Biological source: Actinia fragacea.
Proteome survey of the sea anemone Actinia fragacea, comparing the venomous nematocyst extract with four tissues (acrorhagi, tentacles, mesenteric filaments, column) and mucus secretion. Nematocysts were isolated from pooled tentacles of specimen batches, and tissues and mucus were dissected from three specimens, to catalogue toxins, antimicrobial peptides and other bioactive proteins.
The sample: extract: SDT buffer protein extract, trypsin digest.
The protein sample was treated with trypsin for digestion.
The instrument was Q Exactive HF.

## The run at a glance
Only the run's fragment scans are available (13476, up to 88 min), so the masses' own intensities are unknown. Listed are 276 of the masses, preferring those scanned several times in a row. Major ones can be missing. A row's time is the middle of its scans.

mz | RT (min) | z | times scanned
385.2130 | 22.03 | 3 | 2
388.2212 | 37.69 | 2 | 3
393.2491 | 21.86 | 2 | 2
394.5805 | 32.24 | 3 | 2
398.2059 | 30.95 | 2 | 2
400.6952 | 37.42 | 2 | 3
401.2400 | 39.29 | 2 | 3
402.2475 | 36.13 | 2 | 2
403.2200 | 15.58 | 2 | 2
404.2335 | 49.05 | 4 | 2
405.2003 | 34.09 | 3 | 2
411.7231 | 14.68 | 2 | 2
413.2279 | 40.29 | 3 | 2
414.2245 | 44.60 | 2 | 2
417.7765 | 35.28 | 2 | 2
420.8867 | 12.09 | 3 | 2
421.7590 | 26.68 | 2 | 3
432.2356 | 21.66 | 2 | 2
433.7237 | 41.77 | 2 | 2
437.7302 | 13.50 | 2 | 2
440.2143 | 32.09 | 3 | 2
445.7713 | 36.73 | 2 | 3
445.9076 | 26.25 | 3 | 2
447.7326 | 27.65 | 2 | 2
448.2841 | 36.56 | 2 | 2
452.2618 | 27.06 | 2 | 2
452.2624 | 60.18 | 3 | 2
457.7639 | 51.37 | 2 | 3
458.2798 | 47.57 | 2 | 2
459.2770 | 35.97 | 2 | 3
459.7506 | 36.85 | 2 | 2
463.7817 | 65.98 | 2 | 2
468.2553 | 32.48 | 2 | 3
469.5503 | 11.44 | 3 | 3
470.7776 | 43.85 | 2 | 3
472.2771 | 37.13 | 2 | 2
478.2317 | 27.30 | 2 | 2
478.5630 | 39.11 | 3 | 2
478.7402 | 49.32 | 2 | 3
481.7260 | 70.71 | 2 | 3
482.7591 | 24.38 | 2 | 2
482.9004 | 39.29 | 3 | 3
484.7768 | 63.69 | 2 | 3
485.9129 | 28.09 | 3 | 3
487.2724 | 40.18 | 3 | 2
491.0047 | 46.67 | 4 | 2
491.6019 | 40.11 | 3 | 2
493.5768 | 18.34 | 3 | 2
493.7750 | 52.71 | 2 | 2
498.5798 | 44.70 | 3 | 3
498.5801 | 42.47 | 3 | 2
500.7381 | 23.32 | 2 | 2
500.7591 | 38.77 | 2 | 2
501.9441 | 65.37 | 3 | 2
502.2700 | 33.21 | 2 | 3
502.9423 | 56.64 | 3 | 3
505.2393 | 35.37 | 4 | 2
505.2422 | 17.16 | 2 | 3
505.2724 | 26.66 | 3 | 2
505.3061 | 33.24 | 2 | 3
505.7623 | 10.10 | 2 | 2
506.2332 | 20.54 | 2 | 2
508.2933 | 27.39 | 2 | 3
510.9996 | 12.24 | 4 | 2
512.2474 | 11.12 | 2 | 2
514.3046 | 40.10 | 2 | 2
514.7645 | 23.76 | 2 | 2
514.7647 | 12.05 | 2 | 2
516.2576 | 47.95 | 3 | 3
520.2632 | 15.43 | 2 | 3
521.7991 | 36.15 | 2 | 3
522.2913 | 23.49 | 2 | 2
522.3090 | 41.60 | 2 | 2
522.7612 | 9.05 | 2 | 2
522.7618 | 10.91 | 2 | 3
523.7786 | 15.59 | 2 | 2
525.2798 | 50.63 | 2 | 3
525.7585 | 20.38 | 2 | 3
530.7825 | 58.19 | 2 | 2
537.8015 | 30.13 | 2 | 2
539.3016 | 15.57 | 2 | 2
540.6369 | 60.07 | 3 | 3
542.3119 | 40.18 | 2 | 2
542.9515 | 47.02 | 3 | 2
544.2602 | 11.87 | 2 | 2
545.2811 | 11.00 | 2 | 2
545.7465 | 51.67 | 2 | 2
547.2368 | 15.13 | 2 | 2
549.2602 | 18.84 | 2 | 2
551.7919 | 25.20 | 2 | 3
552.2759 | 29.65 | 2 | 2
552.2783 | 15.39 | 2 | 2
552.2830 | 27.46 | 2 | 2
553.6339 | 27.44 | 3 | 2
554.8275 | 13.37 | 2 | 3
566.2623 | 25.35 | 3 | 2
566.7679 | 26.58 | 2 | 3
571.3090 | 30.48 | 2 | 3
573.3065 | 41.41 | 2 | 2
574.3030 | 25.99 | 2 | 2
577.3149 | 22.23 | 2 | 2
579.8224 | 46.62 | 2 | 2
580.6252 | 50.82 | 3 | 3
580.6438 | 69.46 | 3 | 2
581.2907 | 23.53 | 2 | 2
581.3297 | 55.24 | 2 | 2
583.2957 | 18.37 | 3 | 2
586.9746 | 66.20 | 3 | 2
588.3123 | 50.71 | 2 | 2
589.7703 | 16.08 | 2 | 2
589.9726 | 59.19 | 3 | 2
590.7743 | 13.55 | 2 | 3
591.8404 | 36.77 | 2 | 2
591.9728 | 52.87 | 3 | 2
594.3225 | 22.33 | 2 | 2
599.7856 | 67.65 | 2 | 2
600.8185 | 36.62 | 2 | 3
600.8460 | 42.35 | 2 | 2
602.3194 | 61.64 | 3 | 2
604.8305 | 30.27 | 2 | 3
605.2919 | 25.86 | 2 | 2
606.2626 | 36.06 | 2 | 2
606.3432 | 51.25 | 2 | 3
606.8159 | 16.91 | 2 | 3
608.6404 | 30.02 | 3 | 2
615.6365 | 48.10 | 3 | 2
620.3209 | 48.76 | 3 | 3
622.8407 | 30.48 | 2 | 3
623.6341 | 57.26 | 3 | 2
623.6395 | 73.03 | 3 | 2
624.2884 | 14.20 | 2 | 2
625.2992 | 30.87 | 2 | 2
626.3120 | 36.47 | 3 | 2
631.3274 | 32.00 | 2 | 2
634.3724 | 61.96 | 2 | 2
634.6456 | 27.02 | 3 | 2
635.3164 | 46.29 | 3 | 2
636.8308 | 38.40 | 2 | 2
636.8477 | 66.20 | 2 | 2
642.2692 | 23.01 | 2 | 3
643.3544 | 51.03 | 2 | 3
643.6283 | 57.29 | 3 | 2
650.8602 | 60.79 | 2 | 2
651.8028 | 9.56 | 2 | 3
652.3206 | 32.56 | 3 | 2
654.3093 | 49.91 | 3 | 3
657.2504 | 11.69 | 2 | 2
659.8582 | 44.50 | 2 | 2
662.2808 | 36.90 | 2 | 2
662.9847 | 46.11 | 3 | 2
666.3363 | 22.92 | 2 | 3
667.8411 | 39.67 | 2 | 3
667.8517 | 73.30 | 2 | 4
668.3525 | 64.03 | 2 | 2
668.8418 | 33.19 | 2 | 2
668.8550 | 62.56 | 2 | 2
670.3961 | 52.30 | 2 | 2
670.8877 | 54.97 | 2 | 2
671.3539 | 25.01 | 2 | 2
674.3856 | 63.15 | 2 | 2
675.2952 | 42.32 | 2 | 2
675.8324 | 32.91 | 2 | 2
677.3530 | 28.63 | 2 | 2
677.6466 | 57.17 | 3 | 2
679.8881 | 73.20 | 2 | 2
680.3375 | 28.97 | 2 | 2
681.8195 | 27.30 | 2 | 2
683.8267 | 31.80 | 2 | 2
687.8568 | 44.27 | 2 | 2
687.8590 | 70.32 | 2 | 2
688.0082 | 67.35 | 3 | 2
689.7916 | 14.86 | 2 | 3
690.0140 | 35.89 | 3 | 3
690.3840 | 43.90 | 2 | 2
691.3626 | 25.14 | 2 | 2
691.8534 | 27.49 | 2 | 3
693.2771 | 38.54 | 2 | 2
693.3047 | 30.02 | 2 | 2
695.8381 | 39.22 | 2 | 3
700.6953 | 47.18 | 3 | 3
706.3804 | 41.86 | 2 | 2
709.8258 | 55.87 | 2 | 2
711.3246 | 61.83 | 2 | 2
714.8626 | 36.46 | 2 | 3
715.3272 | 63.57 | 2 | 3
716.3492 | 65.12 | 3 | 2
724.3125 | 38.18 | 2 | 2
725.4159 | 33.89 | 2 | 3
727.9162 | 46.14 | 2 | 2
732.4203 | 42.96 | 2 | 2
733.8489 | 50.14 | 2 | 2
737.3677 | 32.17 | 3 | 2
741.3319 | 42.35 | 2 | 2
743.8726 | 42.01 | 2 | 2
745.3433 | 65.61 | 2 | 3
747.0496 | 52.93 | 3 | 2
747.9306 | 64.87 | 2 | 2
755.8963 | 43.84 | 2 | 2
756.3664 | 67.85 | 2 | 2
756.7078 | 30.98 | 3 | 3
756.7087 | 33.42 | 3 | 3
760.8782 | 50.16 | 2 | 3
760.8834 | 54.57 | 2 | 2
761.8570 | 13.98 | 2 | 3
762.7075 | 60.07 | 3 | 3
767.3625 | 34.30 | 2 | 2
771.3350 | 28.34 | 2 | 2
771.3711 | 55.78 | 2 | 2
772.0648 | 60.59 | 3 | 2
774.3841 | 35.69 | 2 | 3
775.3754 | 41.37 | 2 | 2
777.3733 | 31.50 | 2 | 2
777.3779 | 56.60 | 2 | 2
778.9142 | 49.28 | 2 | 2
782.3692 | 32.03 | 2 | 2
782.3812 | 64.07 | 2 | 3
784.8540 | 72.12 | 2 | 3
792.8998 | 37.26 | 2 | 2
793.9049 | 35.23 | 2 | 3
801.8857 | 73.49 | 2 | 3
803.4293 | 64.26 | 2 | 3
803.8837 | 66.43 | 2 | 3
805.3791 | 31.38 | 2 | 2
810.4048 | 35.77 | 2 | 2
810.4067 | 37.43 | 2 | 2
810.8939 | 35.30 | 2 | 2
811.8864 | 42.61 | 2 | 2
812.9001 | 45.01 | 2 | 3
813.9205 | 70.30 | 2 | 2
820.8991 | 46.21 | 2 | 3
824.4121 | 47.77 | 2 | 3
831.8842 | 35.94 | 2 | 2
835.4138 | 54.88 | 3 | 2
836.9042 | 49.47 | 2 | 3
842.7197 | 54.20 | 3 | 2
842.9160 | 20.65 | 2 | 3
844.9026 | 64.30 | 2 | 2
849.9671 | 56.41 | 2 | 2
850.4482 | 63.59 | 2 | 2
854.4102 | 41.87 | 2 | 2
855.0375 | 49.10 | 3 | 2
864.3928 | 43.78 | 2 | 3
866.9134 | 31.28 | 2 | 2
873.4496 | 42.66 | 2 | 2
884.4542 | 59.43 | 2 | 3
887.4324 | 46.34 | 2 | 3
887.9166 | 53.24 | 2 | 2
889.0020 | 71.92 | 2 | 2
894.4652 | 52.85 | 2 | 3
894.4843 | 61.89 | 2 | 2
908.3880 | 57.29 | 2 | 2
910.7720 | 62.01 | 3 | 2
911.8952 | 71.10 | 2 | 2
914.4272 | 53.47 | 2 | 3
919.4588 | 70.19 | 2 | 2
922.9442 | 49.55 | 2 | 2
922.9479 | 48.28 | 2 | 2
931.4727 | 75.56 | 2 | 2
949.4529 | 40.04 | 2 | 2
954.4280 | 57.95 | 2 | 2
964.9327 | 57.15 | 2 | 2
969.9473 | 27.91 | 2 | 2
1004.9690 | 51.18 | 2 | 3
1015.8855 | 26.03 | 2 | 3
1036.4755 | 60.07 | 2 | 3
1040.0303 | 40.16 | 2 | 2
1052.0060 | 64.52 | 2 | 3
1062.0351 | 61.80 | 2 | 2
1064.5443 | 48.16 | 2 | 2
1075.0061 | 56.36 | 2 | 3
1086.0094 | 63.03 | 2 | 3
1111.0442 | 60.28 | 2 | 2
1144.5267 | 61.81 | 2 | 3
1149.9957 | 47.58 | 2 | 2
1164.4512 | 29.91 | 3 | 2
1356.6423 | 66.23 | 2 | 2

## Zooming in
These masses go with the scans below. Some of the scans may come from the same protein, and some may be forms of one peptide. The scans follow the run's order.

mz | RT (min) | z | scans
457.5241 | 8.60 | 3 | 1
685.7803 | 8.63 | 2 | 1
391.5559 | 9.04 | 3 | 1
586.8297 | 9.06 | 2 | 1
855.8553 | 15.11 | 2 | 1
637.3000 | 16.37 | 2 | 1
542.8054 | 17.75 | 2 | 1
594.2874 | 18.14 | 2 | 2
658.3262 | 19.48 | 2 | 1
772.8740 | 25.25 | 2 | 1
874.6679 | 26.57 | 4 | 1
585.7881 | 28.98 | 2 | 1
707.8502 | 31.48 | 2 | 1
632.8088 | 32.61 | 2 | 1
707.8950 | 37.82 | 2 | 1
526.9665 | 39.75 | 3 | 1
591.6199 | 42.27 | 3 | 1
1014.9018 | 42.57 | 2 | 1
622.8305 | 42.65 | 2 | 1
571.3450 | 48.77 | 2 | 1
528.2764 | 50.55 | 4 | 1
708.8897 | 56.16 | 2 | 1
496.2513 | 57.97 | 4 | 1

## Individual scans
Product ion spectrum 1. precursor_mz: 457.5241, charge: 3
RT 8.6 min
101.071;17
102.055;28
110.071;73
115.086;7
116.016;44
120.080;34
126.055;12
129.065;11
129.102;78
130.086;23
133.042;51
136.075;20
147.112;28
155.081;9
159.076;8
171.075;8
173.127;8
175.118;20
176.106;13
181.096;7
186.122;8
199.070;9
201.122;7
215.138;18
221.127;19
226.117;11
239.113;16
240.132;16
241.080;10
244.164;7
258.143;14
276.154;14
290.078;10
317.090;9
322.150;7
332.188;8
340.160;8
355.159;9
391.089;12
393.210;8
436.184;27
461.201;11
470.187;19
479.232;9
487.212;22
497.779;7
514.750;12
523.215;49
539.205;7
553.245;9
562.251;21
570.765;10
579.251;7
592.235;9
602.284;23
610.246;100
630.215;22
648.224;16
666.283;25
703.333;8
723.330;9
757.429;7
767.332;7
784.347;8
Candidate sequences:
- EKDDC[Carbamidomethyl]LSSC[Carbamidomethyl]EK (prob. 0.99)
Ion assignments: 102.055 = a1+, 129.102 = y1-H2O+, 130.086 = y1-NH3+, 133.042 = imm. C(cam), 147.112 = y1+, 240.132 = b2-H2O+, 258.143 = b2+, 276.154 = y2+, 355.159 = b3-H2O+, 391.089 = int. DDC[Carbamidomethyl], 436.184 = y3+, 470.187 = b4-H2O+, 523.215 = y4+, 539.205 = b9-H2O++, 592.235 = y5-H2O+, 610.246 = y5+, 630.215 = b5-H2O+, 648.224 = b5+, 723.330 = y6+

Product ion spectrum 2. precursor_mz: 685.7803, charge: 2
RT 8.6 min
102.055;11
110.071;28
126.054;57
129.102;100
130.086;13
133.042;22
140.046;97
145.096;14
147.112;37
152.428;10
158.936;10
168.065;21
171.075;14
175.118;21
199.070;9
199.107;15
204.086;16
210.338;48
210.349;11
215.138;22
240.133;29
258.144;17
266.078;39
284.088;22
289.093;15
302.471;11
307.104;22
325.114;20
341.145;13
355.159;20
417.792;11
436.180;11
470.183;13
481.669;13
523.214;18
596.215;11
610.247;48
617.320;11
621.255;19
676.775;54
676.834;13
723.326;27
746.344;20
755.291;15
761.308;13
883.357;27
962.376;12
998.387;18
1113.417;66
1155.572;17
The same neutral mass as scan 1, in a different charge state and at about the same time. The peaks in common include scan 1's b2+, y1+, y3+, y4+, y5+ and y6+.
Candidate sequences:
- EKDDC[Carbamidomethyl]LSSC[Carbamidomethyl]EK (prob. 0.99)
Ion assignments: 102.055 = a1+, 129.102 = y1-H2O+, 130.086 = y1-NH3+, 133.042 = imm. C(cam), 147.112 = y1+, 240.133 = b2-H2O+, 258.144 = b2+, 355.159 = b3-H2O+, 436.180 = y3+, 470.183 = b4-H2O+, 523.214 = y4+, 610.247 = y5+, 621.255 = y10++, 676.775 = parent-H2O++, 723.326 = y6+, 761.308 = b6+, 883.357 = y7+, 998.387 = y8+, 1113.417 = y9+

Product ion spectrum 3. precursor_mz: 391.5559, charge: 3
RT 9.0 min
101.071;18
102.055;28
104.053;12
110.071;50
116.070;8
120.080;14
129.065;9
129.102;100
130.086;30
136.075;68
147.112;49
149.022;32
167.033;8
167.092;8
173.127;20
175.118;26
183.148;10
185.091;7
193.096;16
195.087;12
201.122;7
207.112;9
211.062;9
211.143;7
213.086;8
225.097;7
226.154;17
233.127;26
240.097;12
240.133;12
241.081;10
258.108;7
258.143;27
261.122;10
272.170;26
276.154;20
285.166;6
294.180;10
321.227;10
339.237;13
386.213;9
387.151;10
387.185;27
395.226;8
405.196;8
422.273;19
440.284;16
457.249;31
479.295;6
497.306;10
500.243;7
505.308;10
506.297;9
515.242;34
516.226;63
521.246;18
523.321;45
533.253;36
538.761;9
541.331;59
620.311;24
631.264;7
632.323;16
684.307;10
Candidate sequences:
- KPLTTVQEEK (prob. 0.99)
Ion assignments: 101.071 = imm. Q, 102.055 = imm. E, 129.102 = y1-H2O+, 130.086 = y1-NH3+, 147.112 = y1+, 226.154 = b2+, 258.143 = y2-H2O+, 276.154 = y2+, 321.227 = b3-H2O+, 339.237 = b3+, 387.151 = int. QEE, 387.185 = y3-H2O+, 405.196 = y3+, 422.273 = b4-H2O+, 440.284 = b4+, 515.242 = y4-H2O+, 516.226 = y4-NH3+, 523.321 = b5-H2O+, 533.253 = y4+, 541.331 = b5+, 632.323 = y5+

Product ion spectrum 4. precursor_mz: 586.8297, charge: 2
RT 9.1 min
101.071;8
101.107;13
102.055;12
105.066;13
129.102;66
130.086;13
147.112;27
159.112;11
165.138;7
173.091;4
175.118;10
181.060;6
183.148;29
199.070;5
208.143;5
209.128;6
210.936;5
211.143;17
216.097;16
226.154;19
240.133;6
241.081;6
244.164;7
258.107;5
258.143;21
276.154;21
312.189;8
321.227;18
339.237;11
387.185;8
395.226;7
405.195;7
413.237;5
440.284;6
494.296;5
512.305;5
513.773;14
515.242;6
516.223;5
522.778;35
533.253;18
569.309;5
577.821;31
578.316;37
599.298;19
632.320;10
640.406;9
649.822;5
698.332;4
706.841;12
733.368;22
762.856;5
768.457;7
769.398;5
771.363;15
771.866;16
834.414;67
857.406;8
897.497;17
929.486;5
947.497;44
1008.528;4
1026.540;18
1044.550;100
The same neutral mass as scan 3, in a different charge state and at about the same time. Recurring here: scan 3's b2+, b3+, b4+, y1+, y2+, y3+, y4+ and y5+.
Candidate sequences:
- KPLTTVQEEK (prob. 0.99)
Ion assignments: 101.071 = imm. Q, 101.107 = a1+, 102.055 = imm. E, 129.102 = y1-H2O+, 130.086 = y1-NH3+, 147.112 = y1+, 183.148 = int. PL-CO, 208.143 = b2-H2O+, 209.128 = b2-NH3+, 211.143 = int. PL, 226.154 = b2+, 258.107 = int. QE, 258.143 = y2-H2O+, 276.154 = y2+, 312.189 = b6-NH3++, 321.227 = b3-H2O+, 339.237 = b3+, 387.185 = y3-H2O+, 405.195 = y3+, 413.237 = int. PLTT, 440.284 = b4+, 512.305 = int. PLTTV, 513.773 = b9++, 515.242 = y4-H2O+, 516.223 = y4-NH3+, 522.778 = y9++, 533.253 = y4+, 577.821 = parent-H2O++, 578.316 = parent-NH3++, 632.320 = y5+, 733.368 = y6+, 768.457 = b7+, 834.414 = y7+, 897.497 = b8+, 929.486 = y8-H2O+, 947.497 = y8+, 1008.528 = b9-H2O+, 1026.540 = b9+, 1044.550 = y9+

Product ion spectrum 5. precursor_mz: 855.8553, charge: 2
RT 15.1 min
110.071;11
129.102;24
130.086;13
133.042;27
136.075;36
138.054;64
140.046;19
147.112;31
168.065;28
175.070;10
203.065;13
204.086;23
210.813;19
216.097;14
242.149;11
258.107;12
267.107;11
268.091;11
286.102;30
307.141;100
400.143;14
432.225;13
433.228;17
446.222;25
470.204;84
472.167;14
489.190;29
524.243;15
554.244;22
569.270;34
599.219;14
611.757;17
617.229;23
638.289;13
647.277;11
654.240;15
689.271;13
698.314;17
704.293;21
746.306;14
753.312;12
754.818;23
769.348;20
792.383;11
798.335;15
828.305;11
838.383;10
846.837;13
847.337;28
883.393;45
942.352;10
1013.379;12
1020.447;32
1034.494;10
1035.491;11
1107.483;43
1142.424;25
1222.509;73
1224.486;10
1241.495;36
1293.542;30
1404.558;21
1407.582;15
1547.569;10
Candidate sequences:
- DSTNANSHEGEVYC[Carbamidomethyl]K (prob. 0.99)
Ion assignments: 110.071 = imm. H, 129.102 = y1-H2O+, 130.086 = y1-NH3+, 133.042 = imm. C(cam), 136.075 = imm. Y, 147.112 = y1+, 175.070 = a2+, 203.065 = b2+, 216.097 = int. TN, 267.107 = int. HE, 286.102 = b3-H2O+, 307.141 = y2+, 400.143 = b4-H2O+, 470.204 = y3+, 472.167 = b5-NH3+, 489.190 = b5+, 569.270 = y4+, 611.757 = y10++, 647.277 = y11++, 698.314 = y5+, 704.293 = y12++, 746.306 = y13-NH3++, 754.818 = y13++, 798.335 = y14++, 846.837 = parent-H2O++, 847.337 = parent-NH3++, 1013.379 = b10+, 1142.424 = b11+, 1222.509 = y10+, 1241.495 = b12+, 1293.542 = y11+, 1404.558 = b13+, 1407.582 = y12+, 1547.569 = b14-NH3+

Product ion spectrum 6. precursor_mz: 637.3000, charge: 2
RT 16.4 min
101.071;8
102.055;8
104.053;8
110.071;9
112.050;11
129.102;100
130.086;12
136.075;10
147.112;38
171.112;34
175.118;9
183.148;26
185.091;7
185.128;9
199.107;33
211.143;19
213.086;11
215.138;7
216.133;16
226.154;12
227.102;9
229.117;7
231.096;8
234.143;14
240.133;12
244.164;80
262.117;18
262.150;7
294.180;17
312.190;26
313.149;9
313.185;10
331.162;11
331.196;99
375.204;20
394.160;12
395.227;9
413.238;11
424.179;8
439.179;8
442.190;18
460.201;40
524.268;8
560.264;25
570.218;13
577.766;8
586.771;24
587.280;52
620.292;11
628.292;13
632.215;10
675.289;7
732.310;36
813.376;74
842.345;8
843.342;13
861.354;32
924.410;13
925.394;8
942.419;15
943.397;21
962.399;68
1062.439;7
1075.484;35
Candidate sequences:
- TPLTEGDGGDPSK (prob. 0.99)
Ion assignments: 102.055 = imm. E, 129.102 = y1-H2O+, 130.086 = y1-NH3+, 147.112 = y1+, 171.112 = a2+, 183.148 = int. PL-CO, 185.091 = int. PS, 199.107 = b2+, 211.143 = int. PL, 213.086 = int. DP, 215.138 = int. LT, 216.133 = y2-H2O+, 231.096 = int. TE, 234.143 = y2+, 294.180 = b3-H2O+, 312.190 = b3+, 313.185 = y3-H2O+, 331.196 = y3+, 395.227 = b4-H2O+, 413.238 = b4+, 524.268 = b5-H2O+, 560.264 = y6+, 577.766 = y12-H2O++, 586.771 = y12++, 628.292 = parent-H2O++, 675.289 = y7+, 732.310 = y8+, 843.342 = y9-H2O+, 861.354 = y9+, 943.397 = b10+, 962.399 = y10+, 1075.484 = y11+

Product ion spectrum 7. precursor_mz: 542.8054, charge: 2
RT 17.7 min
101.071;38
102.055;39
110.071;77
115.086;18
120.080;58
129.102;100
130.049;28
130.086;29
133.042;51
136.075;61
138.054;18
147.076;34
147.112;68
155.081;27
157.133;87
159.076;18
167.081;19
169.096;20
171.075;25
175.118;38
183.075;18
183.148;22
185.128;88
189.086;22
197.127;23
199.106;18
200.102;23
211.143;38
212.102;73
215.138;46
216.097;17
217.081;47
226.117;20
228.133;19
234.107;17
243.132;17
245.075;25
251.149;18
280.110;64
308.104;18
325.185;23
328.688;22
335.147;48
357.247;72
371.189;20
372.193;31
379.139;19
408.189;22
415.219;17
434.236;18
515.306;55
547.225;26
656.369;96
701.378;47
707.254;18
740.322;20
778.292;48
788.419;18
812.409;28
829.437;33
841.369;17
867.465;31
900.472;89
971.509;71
Candidate sequences:
- IAAQENTPIK (prob. 0.99)
Ion assignments: 101.071 = imm. Q, 102.055 = imm. E, 129.102 = y1-H2O+, 130.086 = y1-NH3+, 147.112 = y1+, 157.133 = a2+, 185.128 = b2+, 357.247 = y3+, 415.219 = y7++, 701.378 = y6+, 812.409 = y7-NH3+, 829.437 = y7+, 900.472 = y8+, 971.509 = y9+

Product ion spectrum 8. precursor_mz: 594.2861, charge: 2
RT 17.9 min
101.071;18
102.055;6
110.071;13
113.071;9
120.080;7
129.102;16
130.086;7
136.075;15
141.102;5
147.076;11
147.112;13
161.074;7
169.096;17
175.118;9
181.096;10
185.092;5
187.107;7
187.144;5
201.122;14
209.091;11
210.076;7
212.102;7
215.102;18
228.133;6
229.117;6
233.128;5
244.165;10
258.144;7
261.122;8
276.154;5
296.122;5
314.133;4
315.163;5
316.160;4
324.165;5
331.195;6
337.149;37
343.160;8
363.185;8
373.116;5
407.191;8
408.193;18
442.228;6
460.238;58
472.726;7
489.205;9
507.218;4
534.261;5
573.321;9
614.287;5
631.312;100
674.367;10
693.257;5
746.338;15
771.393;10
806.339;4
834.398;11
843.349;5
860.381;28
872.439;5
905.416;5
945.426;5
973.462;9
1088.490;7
Candidate sequences:
- VDINDPNSASR (prob. 0.99)
Ion assignments: 175.118 = y1+, 187.107 = a2+, 215.102 = b2+, 316.160 = y6++, 343.160 = int. DIN, 442.228 = b4+, 534.261 = y5+, 614.287 = y6-NH3+, 631.312 = y6+, 746.338 = y7+, 843.349 = y8-NH3+, 860.381 = y8+, 973.462 = y9+, 1088.490 = y10+

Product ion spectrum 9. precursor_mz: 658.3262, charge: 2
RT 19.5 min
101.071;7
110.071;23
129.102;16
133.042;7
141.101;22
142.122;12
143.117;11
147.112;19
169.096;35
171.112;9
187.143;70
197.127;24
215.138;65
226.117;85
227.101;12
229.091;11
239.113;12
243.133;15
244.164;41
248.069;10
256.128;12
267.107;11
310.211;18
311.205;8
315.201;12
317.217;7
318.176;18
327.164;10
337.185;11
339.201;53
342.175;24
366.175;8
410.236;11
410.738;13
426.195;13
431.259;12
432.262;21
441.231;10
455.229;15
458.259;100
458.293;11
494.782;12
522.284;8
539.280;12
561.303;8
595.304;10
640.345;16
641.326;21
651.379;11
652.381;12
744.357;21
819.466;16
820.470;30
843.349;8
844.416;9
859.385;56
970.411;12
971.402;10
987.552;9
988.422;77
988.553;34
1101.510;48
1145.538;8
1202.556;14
Candidate sequences:
- ITIEDSNNNAPK (prob. 0.99)
Ion assignments: 129.102 = y1-H2O+, 147.112 = y1+, 187.143 = a2+, 197.127 = b2-H2O+, 215.138 = b2+, 244.164 = y2+, 310.211 = b3-H2O+, 315.201 = y3+, 744.357 = y7+, 859.385 = y8+, 970.411 = y9-H2O+, 971.402 = y9-NH3+, 988.422 = y9+, 1101.510 = y10+, 1202.556 = y11+

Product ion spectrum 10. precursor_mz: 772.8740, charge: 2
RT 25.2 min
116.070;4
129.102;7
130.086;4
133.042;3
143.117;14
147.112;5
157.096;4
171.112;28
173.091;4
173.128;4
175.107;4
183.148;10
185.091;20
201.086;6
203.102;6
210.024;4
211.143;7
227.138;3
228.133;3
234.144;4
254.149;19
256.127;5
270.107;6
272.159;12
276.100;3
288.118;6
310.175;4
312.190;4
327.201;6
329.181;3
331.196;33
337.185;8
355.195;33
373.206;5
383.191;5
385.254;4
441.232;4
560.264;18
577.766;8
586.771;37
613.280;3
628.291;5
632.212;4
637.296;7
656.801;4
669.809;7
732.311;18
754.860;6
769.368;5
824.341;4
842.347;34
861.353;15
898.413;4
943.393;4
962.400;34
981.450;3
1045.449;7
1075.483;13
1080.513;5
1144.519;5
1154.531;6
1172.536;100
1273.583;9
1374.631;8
Relative to scan 6, this peptide measures about 271.15 Da heavier. Shared peaks include scan 6's y2+, y3+, y6+, y8+, y9+, y10+, y11+ and y12++.
Candidate sequences:
- VATTPLTEGDGGDPSK (prob. 0.99)
Ion assignments: 129.102 = y1-H2O+, 130.086 = y1-NH3+, 143.117 = a2+, 147.112 = y1+, 157.096 = int. PS-CO, 171.112 = b2+, 173.091 = int. AT, 175.107 = int. TT-CO, 183.148 = int. PL-CO, 185.091 = int. PS, 203.102 = int. TT, 211.143 = int. PL, 234.144 = y2+, 254.149 = b3-H2O+, 270.107 = int. GDP, 272.159 = b3+, 288.118 = int. TEG, 312.190 = int. TPL, 331.196 = y3+, 355.195 = b4-H2O+, 373.206 = b4+, 441.232 = int. PLTE, 560.264 = y6+, 577.766 = y12-H2O++, 586.771 = y12++, 613.280 = int. PLTEGD, 628.291 = y13-H2O++, 637.296 = y13++, 732.311 = y8+, 861.353 = y9+, 962.400 = y10+, 1075.483 = y11+, 1154.531 = y12-H2O+, 1172.536 = y12+, 1273.583 = y13+, 1374.631 = y14+

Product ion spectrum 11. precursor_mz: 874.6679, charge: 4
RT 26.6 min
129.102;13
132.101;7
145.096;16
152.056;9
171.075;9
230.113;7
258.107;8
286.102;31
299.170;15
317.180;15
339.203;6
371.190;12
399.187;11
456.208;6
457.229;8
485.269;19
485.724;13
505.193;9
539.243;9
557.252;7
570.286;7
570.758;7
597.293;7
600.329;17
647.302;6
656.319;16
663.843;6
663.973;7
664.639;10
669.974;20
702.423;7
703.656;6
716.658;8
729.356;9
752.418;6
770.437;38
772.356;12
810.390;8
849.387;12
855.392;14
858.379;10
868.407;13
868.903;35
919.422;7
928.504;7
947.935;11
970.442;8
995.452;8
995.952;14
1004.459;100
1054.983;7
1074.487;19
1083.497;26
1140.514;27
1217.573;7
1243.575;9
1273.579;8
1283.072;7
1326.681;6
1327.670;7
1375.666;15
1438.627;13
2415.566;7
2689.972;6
Candidate sequences: unknown

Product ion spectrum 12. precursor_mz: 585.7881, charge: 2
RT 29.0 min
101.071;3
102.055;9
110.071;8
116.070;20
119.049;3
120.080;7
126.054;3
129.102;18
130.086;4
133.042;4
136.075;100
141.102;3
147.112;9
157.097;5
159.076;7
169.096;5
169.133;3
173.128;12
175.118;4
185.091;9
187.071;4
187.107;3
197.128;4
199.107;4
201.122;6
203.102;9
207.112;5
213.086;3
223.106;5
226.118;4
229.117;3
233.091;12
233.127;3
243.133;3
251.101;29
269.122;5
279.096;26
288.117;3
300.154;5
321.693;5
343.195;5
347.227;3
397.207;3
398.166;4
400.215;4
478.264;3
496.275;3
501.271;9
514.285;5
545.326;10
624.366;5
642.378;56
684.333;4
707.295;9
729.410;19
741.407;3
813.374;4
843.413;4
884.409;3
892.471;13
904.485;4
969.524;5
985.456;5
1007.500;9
Candidate sequences:
- YDYSPPTTVK (prob. 0.99)
Ion assignments: 129.102 = y1-H2O+, 130.086 = y1-NH3+, 136.075 = imm. Y, 147.112 = y1+, 157.097 = int. SP-CO, 173.128 = int. TV-CO, 185.091 = int. SP, 199.107 = int. PT, 201.122 = int. TV, 203.102 = int. TT, 251.101 = a2+, 279.096 = b2+, 300.154 = int. PTT, 321.693 = y6++, 347.227 = y3+, 397.207 = int. PPTT, 496.275 = int. PPTTV, 545.326 = y5+, 624.366 = y6-H2O+, 642.378 = y6+, 729.410 = y7+, 892.471 = y8+, 1007.500 = y9+

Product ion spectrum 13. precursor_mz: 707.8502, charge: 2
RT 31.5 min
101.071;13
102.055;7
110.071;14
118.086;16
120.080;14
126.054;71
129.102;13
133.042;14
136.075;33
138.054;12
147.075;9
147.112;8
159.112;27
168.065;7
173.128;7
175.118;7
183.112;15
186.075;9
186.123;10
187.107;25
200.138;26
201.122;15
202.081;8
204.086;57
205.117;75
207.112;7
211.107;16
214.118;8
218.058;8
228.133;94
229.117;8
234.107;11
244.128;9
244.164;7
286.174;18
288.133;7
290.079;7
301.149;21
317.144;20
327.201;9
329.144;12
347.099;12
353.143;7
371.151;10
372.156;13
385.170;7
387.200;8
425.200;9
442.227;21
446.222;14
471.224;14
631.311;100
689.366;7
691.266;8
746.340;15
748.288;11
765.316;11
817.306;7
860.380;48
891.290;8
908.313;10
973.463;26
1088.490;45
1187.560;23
Relative to scan 8, this peptide measures about 227.13 Da heavier. Shared peaks include scan 8's y1+, y6+, y7+, y8+, y9+ and y10+. Moved by the same mass: that scan's b2+ to 442.227 (b4+ here).
Candidate sequences:
- LNVDINDPNSASR (prob. 0.99)
Ion assignments: 175.118 = y1+, 200.138 = a2+, 211.107 = b2-NH3+, 228.133 = b2+, 327.201 = b3+, 329.144 = int. NVD, 425.200 = b4-NH3+, 442.227 = b4+, 631.311 = y6+, 746.340 = y7+, 860.380 = y8+, 973.463 = y9+, 1088.490 = y10+, 1187.560 = y11+

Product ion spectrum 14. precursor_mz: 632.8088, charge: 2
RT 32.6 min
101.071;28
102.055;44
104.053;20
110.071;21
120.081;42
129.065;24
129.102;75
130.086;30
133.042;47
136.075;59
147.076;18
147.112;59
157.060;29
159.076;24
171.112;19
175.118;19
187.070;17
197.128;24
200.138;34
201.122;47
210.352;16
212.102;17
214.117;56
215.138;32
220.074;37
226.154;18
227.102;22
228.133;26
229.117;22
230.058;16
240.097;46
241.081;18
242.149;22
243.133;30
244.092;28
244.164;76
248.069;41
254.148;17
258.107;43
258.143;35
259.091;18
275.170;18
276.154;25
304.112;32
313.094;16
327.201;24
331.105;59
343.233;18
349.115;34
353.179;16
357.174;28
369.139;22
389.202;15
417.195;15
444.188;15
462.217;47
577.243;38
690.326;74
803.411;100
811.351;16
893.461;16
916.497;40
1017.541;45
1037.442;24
Candidate sequences:
- C[Carbamidomethyl]STILLDGEEK (prob. 0.99)
Ion assignments: 102.055 = imm. E, 129.102 = y1-H2O+, 130.086 = y1-NH3+, 133.042 = a1+, 147.112 = y1+, 220.074 = a2+, 230.058 = b2-H2O+, 248.069 = b2+, 258.143 = y2-H2O+, 276.154 = y2+, 331.105 = b3-H2O+, 349.115 = b3+, 444.188 = b4-H2O+, 462.217 = y4+, 577.243 = y5+, 690.326 = y6+, 916.497 = y8+, 1017.541 = y9+

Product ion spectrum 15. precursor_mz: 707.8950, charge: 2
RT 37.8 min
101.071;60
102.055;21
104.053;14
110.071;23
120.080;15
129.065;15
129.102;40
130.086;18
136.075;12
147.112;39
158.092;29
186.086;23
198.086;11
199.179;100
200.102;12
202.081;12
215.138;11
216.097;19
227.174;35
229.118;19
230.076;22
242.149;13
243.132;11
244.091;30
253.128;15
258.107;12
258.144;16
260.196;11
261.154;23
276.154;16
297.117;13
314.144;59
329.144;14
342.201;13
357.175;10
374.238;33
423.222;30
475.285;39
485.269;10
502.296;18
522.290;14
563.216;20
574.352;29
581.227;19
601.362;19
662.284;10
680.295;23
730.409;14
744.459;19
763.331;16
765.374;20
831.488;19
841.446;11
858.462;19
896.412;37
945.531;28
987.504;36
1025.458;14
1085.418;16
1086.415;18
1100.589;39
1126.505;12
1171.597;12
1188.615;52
Candidate sequences:
- IIDQNSGIVTLNK (prob. 0.99)
Ion assignments: 101.071 = imm. Q, 129.102 = y1-H2O+, 130.086 = y1-NH3+, 147.112 = y1+, 199.179 = a2+, 227.174 = b2+, 258.144 = int. SGI, 261.154 = y2+, 342.201 = b3+, 357.175 = int. IDQ, 374.238 = y3+, 475.285 = y4+, 574.352 = y5+, 744.459 = y7+, 831.488 = y8+, 945.531 = y9+, 1171.597 = y11-NH3+, 1188.615 = y11+

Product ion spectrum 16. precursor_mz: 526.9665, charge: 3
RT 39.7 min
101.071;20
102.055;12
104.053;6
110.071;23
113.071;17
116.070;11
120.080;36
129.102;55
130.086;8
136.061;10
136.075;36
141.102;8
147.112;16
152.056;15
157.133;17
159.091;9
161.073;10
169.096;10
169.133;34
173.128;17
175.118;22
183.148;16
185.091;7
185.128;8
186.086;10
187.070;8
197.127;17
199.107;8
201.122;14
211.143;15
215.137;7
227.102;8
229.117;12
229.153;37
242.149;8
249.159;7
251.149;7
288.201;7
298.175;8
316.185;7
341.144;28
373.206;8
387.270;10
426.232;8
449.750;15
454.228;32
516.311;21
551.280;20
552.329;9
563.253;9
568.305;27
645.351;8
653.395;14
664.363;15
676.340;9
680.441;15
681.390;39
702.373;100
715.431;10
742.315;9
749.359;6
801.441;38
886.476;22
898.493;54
Candidate sequences:
- KVPENLPVGEEVLR (prob. 0.99)
Ion assignments: 102.055 = imm. E, 175.118 = y1+, 211.143 = b2-NH3+, 288.201 = y2+, 341.144 = int. PEN, 387.270 = y3+, 449.750 = y8++, 454.228 = int. PENL, 516.311 = y4+, 551.280 = b5-NH3+, 568.305 = b5+, 645.351 = y5+, 653.395 = a6+, 664.363 = b6-NH3+, 681.390 = b6+, 702.373 = y6+, 801.441 = y7+, 898.493 = y8+

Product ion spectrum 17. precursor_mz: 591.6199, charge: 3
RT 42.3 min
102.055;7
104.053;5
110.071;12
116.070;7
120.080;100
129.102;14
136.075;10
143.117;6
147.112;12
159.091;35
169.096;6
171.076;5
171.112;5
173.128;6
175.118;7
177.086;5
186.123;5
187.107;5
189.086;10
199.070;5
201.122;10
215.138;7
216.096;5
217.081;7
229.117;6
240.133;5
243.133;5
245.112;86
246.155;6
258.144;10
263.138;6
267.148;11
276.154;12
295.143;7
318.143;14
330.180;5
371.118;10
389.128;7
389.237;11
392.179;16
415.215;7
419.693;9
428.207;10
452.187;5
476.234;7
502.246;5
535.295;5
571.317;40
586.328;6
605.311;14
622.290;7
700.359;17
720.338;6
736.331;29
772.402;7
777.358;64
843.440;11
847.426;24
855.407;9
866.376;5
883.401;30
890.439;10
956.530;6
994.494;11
Candidate sequences:
- ANEHGLNFLGDSEIEK (prob. 0.99)
Ion assignments: 102.055 = imm. E, 110.071 = imm. H, 120.080 = imm. F, 129.102 = y1-H2O+, 147.112 = y1+, 258.144 = y2-H2O+, 276.154 = y2+, 389.128 = int. GDSE, 389.237 = y3+, 452.187 = b4+, 605.311 = y5+, 622.290 = b6+, 720.338 = y6+, 736.331 = b7+, 777.358 = y7+, 855.407 = a8+, 866.376 = b8-NH3+, 883.401 = b8+, 890.439 = y8+

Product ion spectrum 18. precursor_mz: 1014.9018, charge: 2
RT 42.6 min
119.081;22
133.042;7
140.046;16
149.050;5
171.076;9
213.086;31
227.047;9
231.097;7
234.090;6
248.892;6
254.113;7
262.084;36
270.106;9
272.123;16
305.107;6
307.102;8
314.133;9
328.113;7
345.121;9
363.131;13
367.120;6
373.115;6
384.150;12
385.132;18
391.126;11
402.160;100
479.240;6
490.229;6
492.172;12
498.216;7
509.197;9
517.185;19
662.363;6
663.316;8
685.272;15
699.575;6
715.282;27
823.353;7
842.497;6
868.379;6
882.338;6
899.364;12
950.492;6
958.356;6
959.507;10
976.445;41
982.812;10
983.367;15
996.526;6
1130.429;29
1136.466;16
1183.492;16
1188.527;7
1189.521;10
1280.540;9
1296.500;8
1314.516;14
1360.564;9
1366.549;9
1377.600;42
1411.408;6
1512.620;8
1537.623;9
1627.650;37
Candidate sequences:
- TC[Carbamidomethyl]TEC[Carbamidomethyl]PPHFPSPTDPDGN (prob. 0.99)
Ion assignments: 133.042 = imm. C(cam), 213.086 = int. DP, 231.097 = int. TE, 234.090 = a2+, 262.084 = b2+, 270.106 = int. PDG, 305.107 = y3+, 314.133 = int. PTD, 328.113 = int. DPD, 345.121 = b3-H2O+, 363.131 = b3+, 373.115 = int. C[Carbamidomethyl]TE-H2O, 384.150 = y4-H2O+, 385.132 = y4-NH3+, 391.126 = int. C[Carbamidomethyl]TE, 402.160 = y4+, 479.240 = int. PPHF, 492.172 = b4+, 498.216 = int. PSPTD, 517.185 = y5+, 663.316 = int. PPHFPS, 715.282 = y7+, 882.338 = y9-NH3+, 899.364 = y9+, 983.367 = b8+, 1130.429 = b9+, 1183.492 = y11+, 1280.540 = y12+, 1296.500 = b11-H2O+, 1314.516 = b11+, 1360.564 = y13-NH3+, 1377.600 = y13+, 1512.620 = b13+, 1537.623 = y14+, 1627.650 = b14+

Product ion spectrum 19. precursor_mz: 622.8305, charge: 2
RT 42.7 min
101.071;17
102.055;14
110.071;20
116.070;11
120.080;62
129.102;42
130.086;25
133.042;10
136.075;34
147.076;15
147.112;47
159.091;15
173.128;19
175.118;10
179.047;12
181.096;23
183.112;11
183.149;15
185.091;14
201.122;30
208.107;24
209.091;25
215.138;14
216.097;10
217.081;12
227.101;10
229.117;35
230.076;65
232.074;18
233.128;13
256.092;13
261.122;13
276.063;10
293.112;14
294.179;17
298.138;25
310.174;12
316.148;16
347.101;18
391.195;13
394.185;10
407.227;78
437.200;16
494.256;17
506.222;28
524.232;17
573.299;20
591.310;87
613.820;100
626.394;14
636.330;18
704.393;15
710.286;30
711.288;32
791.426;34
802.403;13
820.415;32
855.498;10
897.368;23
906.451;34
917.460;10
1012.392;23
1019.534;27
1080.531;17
Candidate sequences:
- QPLDSLPSPYK (prob. 0.99)
Ion assignments: 101.071 = a1+, 129.102 = y1-H2O+, 130.086 = y1-NH3+, 136.075 = imm. Y, 147.112 = y1+, 173.128 = int. SL-CO, 183.112 = int. SL-H2O, 185.091 = int. PS, 201.122 = int. SL, 208.107 = b2-H2O+, 209.091 = b2-NH3+, 229.117 = int. LD, 233.128 = int. PY-CO, 261.122 = int. PY, 298.138 = int. LDS-H2O, 310.174 = y2+, 316.148 = int. LDS, 407.227 = y3+, 437.200 = b4-NH3+, 494.256 = y4+, 524.232 = b5-NH3+, 573.299 = y5-H2O+, 591.310 = y5+, 613.820 = parent-H2O++, 636.330 = b6-H2O+, 704.393 = y6+, 791.426 = y7+, 820.415 = b8-H2O+, 906.451 = y8+, 917.460 = b9-H2O+, 1019.534 = y9+, 1080.531 = b10-H2O+

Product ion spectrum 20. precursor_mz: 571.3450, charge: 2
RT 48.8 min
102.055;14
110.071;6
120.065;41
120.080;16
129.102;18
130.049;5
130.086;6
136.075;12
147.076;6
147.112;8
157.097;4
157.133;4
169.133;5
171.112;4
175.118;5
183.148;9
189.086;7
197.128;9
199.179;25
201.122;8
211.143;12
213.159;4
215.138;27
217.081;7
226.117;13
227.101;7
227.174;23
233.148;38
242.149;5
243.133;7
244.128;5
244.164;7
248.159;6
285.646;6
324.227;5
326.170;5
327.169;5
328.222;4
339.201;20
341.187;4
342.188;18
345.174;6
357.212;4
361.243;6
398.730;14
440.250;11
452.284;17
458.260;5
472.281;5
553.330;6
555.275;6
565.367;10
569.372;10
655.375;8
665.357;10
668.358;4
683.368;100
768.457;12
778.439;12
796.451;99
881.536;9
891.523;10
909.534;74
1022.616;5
Candidate sequences:
- KDTPQIIIIT (prob. 0.99)
Ion assignments: 102.055 = y1-H2O+, 120.065 = y1+, 189.086 = int. DT-CO, 199.179 = int. II-CO, 215.138 = y2-H2O+, 217.081 = int. DT, 226.117 = b2-H2O+, 227.101 = b2-NH3+, 227.174 = int. II, 233.148 = y2+, 242.149 = int. QI, 244.128 = b2+, 285.646 = b5++, 328.222 = y3-H2O+, 339.201 = int. PQI, 342.188 = b6++, 345.174 = b3+, 398.730 = b7++, 440.250 = int. TPQI, 452.284 = int. PQII, 565.367 = int. PQIII, 655.375 = a6+, 665.357 = b6-H2O+, 683.368 = b6+, 768.457 = a7+, 778.439 = b7-H2O+, 796.451 = b7+, 881.536 = y8-NH3+, 891.523 = b8-H2O+, 909.534 = b8+, 1022.616 = b9+

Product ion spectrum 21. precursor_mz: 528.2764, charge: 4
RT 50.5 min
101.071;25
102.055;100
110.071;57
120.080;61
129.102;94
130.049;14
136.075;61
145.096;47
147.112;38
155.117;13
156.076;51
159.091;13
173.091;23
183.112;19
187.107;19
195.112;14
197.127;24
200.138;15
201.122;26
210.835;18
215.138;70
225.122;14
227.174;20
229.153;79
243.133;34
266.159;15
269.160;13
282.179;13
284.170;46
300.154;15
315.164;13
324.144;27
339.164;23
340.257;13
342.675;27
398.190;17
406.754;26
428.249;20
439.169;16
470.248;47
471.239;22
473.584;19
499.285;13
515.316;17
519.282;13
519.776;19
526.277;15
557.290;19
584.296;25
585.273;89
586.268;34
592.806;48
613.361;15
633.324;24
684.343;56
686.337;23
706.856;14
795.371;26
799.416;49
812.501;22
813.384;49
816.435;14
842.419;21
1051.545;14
Candidate sequences:
- KADLEELKQELEVDWHK (prob. 0.99)
Ion assignments: 101.071 = imm. Q, 102.055 = imm. E, 110.071 = imm. H, 129.102 = y1-H2O+, 147.112 = y1+, 159.091 = imm. W, 183.112 = b2-NH3+, 200.138 = b2+, 266.159 = y2-H2O+, 284.170 = y2+, 300.154 = int. ADL, 315.164 = b3+, 342.675 = y5++, 398.190 = y6-H2O++, 428.249 = b4+, 439.169 = int. DWH, 470.248 = y3+, 471.239 = int. ELEV, 499.285 = int. ELKQ, 519.282 = b9-H2O++, 519.776 = b9-NH3++, 557.290 = b5+, 584.296 = b10-NH3++, 585.273 = y4+, 592.806 = b10++, 684.343 = y5+, 686.337 = b6+, 795.371 = y6-H2O+, 799.416 = b7+, 813.384 = y6+

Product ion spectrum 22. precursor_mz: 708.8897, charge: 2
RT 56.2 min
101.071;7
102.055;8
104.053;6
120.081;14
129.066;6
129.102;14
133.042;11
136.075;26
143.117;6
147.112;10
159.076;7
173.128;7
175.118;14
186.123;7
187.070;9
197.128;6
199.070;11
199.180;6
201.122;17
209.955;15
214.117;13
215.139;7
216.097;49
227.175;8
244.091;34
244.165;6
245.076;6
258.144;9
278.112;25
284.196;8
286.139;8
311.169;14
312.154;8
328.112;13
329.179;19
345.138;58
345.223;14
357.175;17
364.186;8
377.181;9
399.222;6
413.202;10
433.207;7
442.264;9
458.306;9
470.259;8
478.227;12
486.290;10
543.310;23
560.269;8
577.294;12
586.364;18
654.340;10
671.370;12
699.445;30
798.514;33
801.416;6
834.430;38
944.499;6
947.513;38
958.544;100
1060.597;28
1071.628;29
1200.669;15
Candidate sequences:
- ADGLLLYQGPLEK (prob. 0.99)
Ion assignments: 101.071 = imm. Q, 102.055 = imm. E, 129.102 = y1-H2O+, 136.075 = imm. Y, 147.112 = y1+, 159.076 = a2+, 187.070 = b2+, 216.097 = a3+, 244.091 = b3+, 258.144 = y2-H2O+, 284.196 = int. GLL, 286.139 = int. DGL, 329.179 = a4+, 357.175 = b4+, 399.222 = int. DGLL, 442.264 = a5+, 470.259 = b5+, 486.290 = y4+, 543.310 = y5+, 654.340 = y6-NH3+, 671.370 = y6+, 834.430 = y7+, 947.513 = y8+, 1060.597 = y9+

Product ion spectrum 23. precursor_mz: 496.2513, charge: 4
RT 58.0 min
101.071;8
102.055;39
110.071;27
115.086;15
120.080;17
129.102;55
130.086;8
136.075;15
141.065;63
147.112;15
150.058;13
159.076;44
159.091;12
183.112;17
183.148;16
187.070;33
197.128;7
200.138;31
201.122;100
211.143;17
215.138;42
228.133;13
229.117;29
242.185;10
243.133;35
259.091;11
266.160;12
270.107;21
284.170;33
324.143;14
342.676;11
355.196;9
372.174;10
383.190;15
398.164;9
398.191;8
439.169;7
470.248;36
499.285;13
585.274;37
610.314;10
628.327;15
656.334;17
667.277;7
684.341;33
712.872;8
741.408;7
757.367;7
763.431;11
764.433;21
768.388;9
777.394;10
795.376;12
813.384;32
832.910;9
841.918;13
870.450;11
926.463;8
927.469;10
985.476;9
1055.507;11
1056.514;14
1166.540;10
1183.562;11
Against scan 21, the neutral mass is about 128.10 Da lighter. Shared peaks include that scan's y1+, y2+, y3+, y4+, y5+, y5++ and y6+. Shifted by that mass: that scan's b3+ to 187.070 (b2+ here).
Candidate sequences:
- ADLEELKQELEVDWHK (prob. 0.99)
Ion assignments: 101.071 = imm. Q, 102.055 = imm. E, 110.071 = imm. H, 129.102 = y1-H2O+, 130.086 = y1-NH3+, 147.112 = y1+, 159.076 = a2+, 159.091 = imm. W, 187.070 = b2+, 266.160 = y2-H2O+, 284.170 = y2+, 342.676 = y5++, 372.174 = int. LEE, 398.191 = y6-H2O++, 439.169 = int. DWH, 470.248 = y3+, 499.285 = int. ELKQ, 585.274 = y4+, 656.334 = y10++, 684.341 = y5+, 712.872 = y11++, 768.388 = y12-H2O++, 777.394 = y12++, 795.376 = y6-H2O+, 813.384 = y6+, 832.910 = y13-H2O++, 841.918 = y13++, 926.463 = y7+, 927.469 = b8+, 1055.507 = y8+, 1056.514 = b9+, 1166.540 = y9-NH3+, 1183.562 = y9+

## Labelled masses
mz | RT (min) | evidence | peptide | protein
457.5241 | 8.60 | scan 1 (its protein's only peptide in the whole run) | EKDDC[Carbamidomethyl]LSSC[Carbamidomethyl]EK | Uncharacterized protein LOC116303303 (A0A6P8INR0) (rests on one peptide)
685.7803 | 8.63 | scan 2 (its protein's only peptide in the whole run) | EKDDC[Carbamidomethyl]LSSC[Carbamidomethyl]EK | Uncharacterized protein LOC116303303 (A0A6P8INR0) (rests on one peptide)
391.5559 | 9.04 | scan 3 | KPLTTVQEEK | Protocadherin-like protein (A0A6P8IZC5)
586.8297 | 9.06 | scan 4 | KPLTTVQEEK | Protocadherin-like protein (A0A6P8IZC5)
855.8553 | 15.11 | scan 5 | DSTNANSHEGEVYC[Carbamidomethyl]K | Cysteine and glycine-rich protein 1-like (A0A6P8IYN5)
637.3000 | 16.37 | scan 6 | TPLTEGDGGDPSK | Sodium/potassium-transporting ATPase subunit alpha (A0A6P8IAD9)
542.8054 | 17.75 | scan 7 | IAAQENTPIK | threonine--tRNA ligase (A0A6P8HM74)
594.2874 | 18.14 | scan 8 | VDINDPNSASR | Myelin transcription factor 1-like protein (A0A6P8HUE4)
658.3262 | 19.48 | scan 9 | ITIEDSNNNAPK | Protocadherin-like protein (A0A6P8IZC5)
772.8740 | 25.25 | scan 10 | VATTPLTEGDGGDPSK | Sodium/potassium-transporting ATPase subunit alpha (A0A6P8IAD9)
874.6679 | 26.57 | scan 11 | unassigned | -
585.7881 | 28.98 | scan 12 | YDYSPPTTVK | Myelin transcription factor 1-like protein (A0A6P8HUE4)
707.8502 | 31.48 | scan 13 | LNVDINDPNSASR | Myelin transcription factor 1-like protein (A0A6P8HUE4)
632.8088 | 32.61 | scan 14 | C[Carbamidomethyl]STILLDGEEK | Sodium/potassium-transporting ATPase subunit alpha (A0A6P8IAD9)
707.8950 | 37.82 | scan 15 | IIDQNSGIVTLNK | Protocadherin-like protein (A0A6P8IZC5)
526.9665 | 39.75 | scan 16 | KVPENLPVGEEVLR | Protocadherin-like protein (A0A6P8IZC5)
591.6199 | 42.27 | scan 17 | ANEHGLNFLGDSEIEK | Caprin-1-like (A0A6P8IND7)
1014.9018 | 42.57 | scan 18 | TC[Carbamidomethyl]TEC[Carbamidomethyl]PPHFPSPTDPDGN | Uncharacterized protein LOC116291996 (A0A6P8HGW9)
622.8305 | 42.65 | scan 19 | QPLDSLPSPYK | Protocadherin-like protein (A0A6P8IZC5)
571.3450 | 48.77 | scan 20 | KDTPQIIIIT | Uncharacterized protein LOC116291996 (A0A6P8HGW9)
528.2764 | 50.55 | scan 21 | KADLEELKQELEVDWHK | Sodium/potassium-transporting ATPase subunit alpha (A0A6P8IAD9)
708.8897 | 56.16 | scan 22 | ADGLLLYQGPLEK | Protocadherin-like protein (A0A6P8IZC5)
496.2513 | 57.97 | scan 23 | ADLEELKQELEVDWHK | Sodium/potassium-transporting ATPase subunit alpha (A0A6P8IAD9)

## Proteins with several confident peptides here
- Scans 3, 4, 9, 15, 16, 19 and 22: 6 peptides of Protocadherin-like protein (LOC116305383, A0A6P8IZC5, Actinia tenebrosa). These scans cover residues 235-246, 411-423, 1461-1470, 1667-1677, 3085-3098 and 3635-3647 of its 4373 residues.
- Scans 6, 10, 14, 21 and 23: 5 peptides of Sodium/potassium-transporting ATPase subunit alpha (LOC116297980, A0A6P8IAD9, Actinia tenebrosa). These scans cover residues 33-48, 70-86 and 572-582 of its 1078 residues.
- Scans 8, 12 and 13: 3 peptides of Myelin transcription factor 1-like protein (LOC116295369, A0A6P8HUE4, Actinia tenebrosa). These scans cover residues 43-52 and 122-134 of its 221 residues.
- Scans 18 and 20: 2 peptides of Uncharacterized protein LOC116291996 (LOC116291996, A0A6P8HGW9, Actinia tenebrosa). These scans cover residues 55-64 and 365-382 of its 382 residues.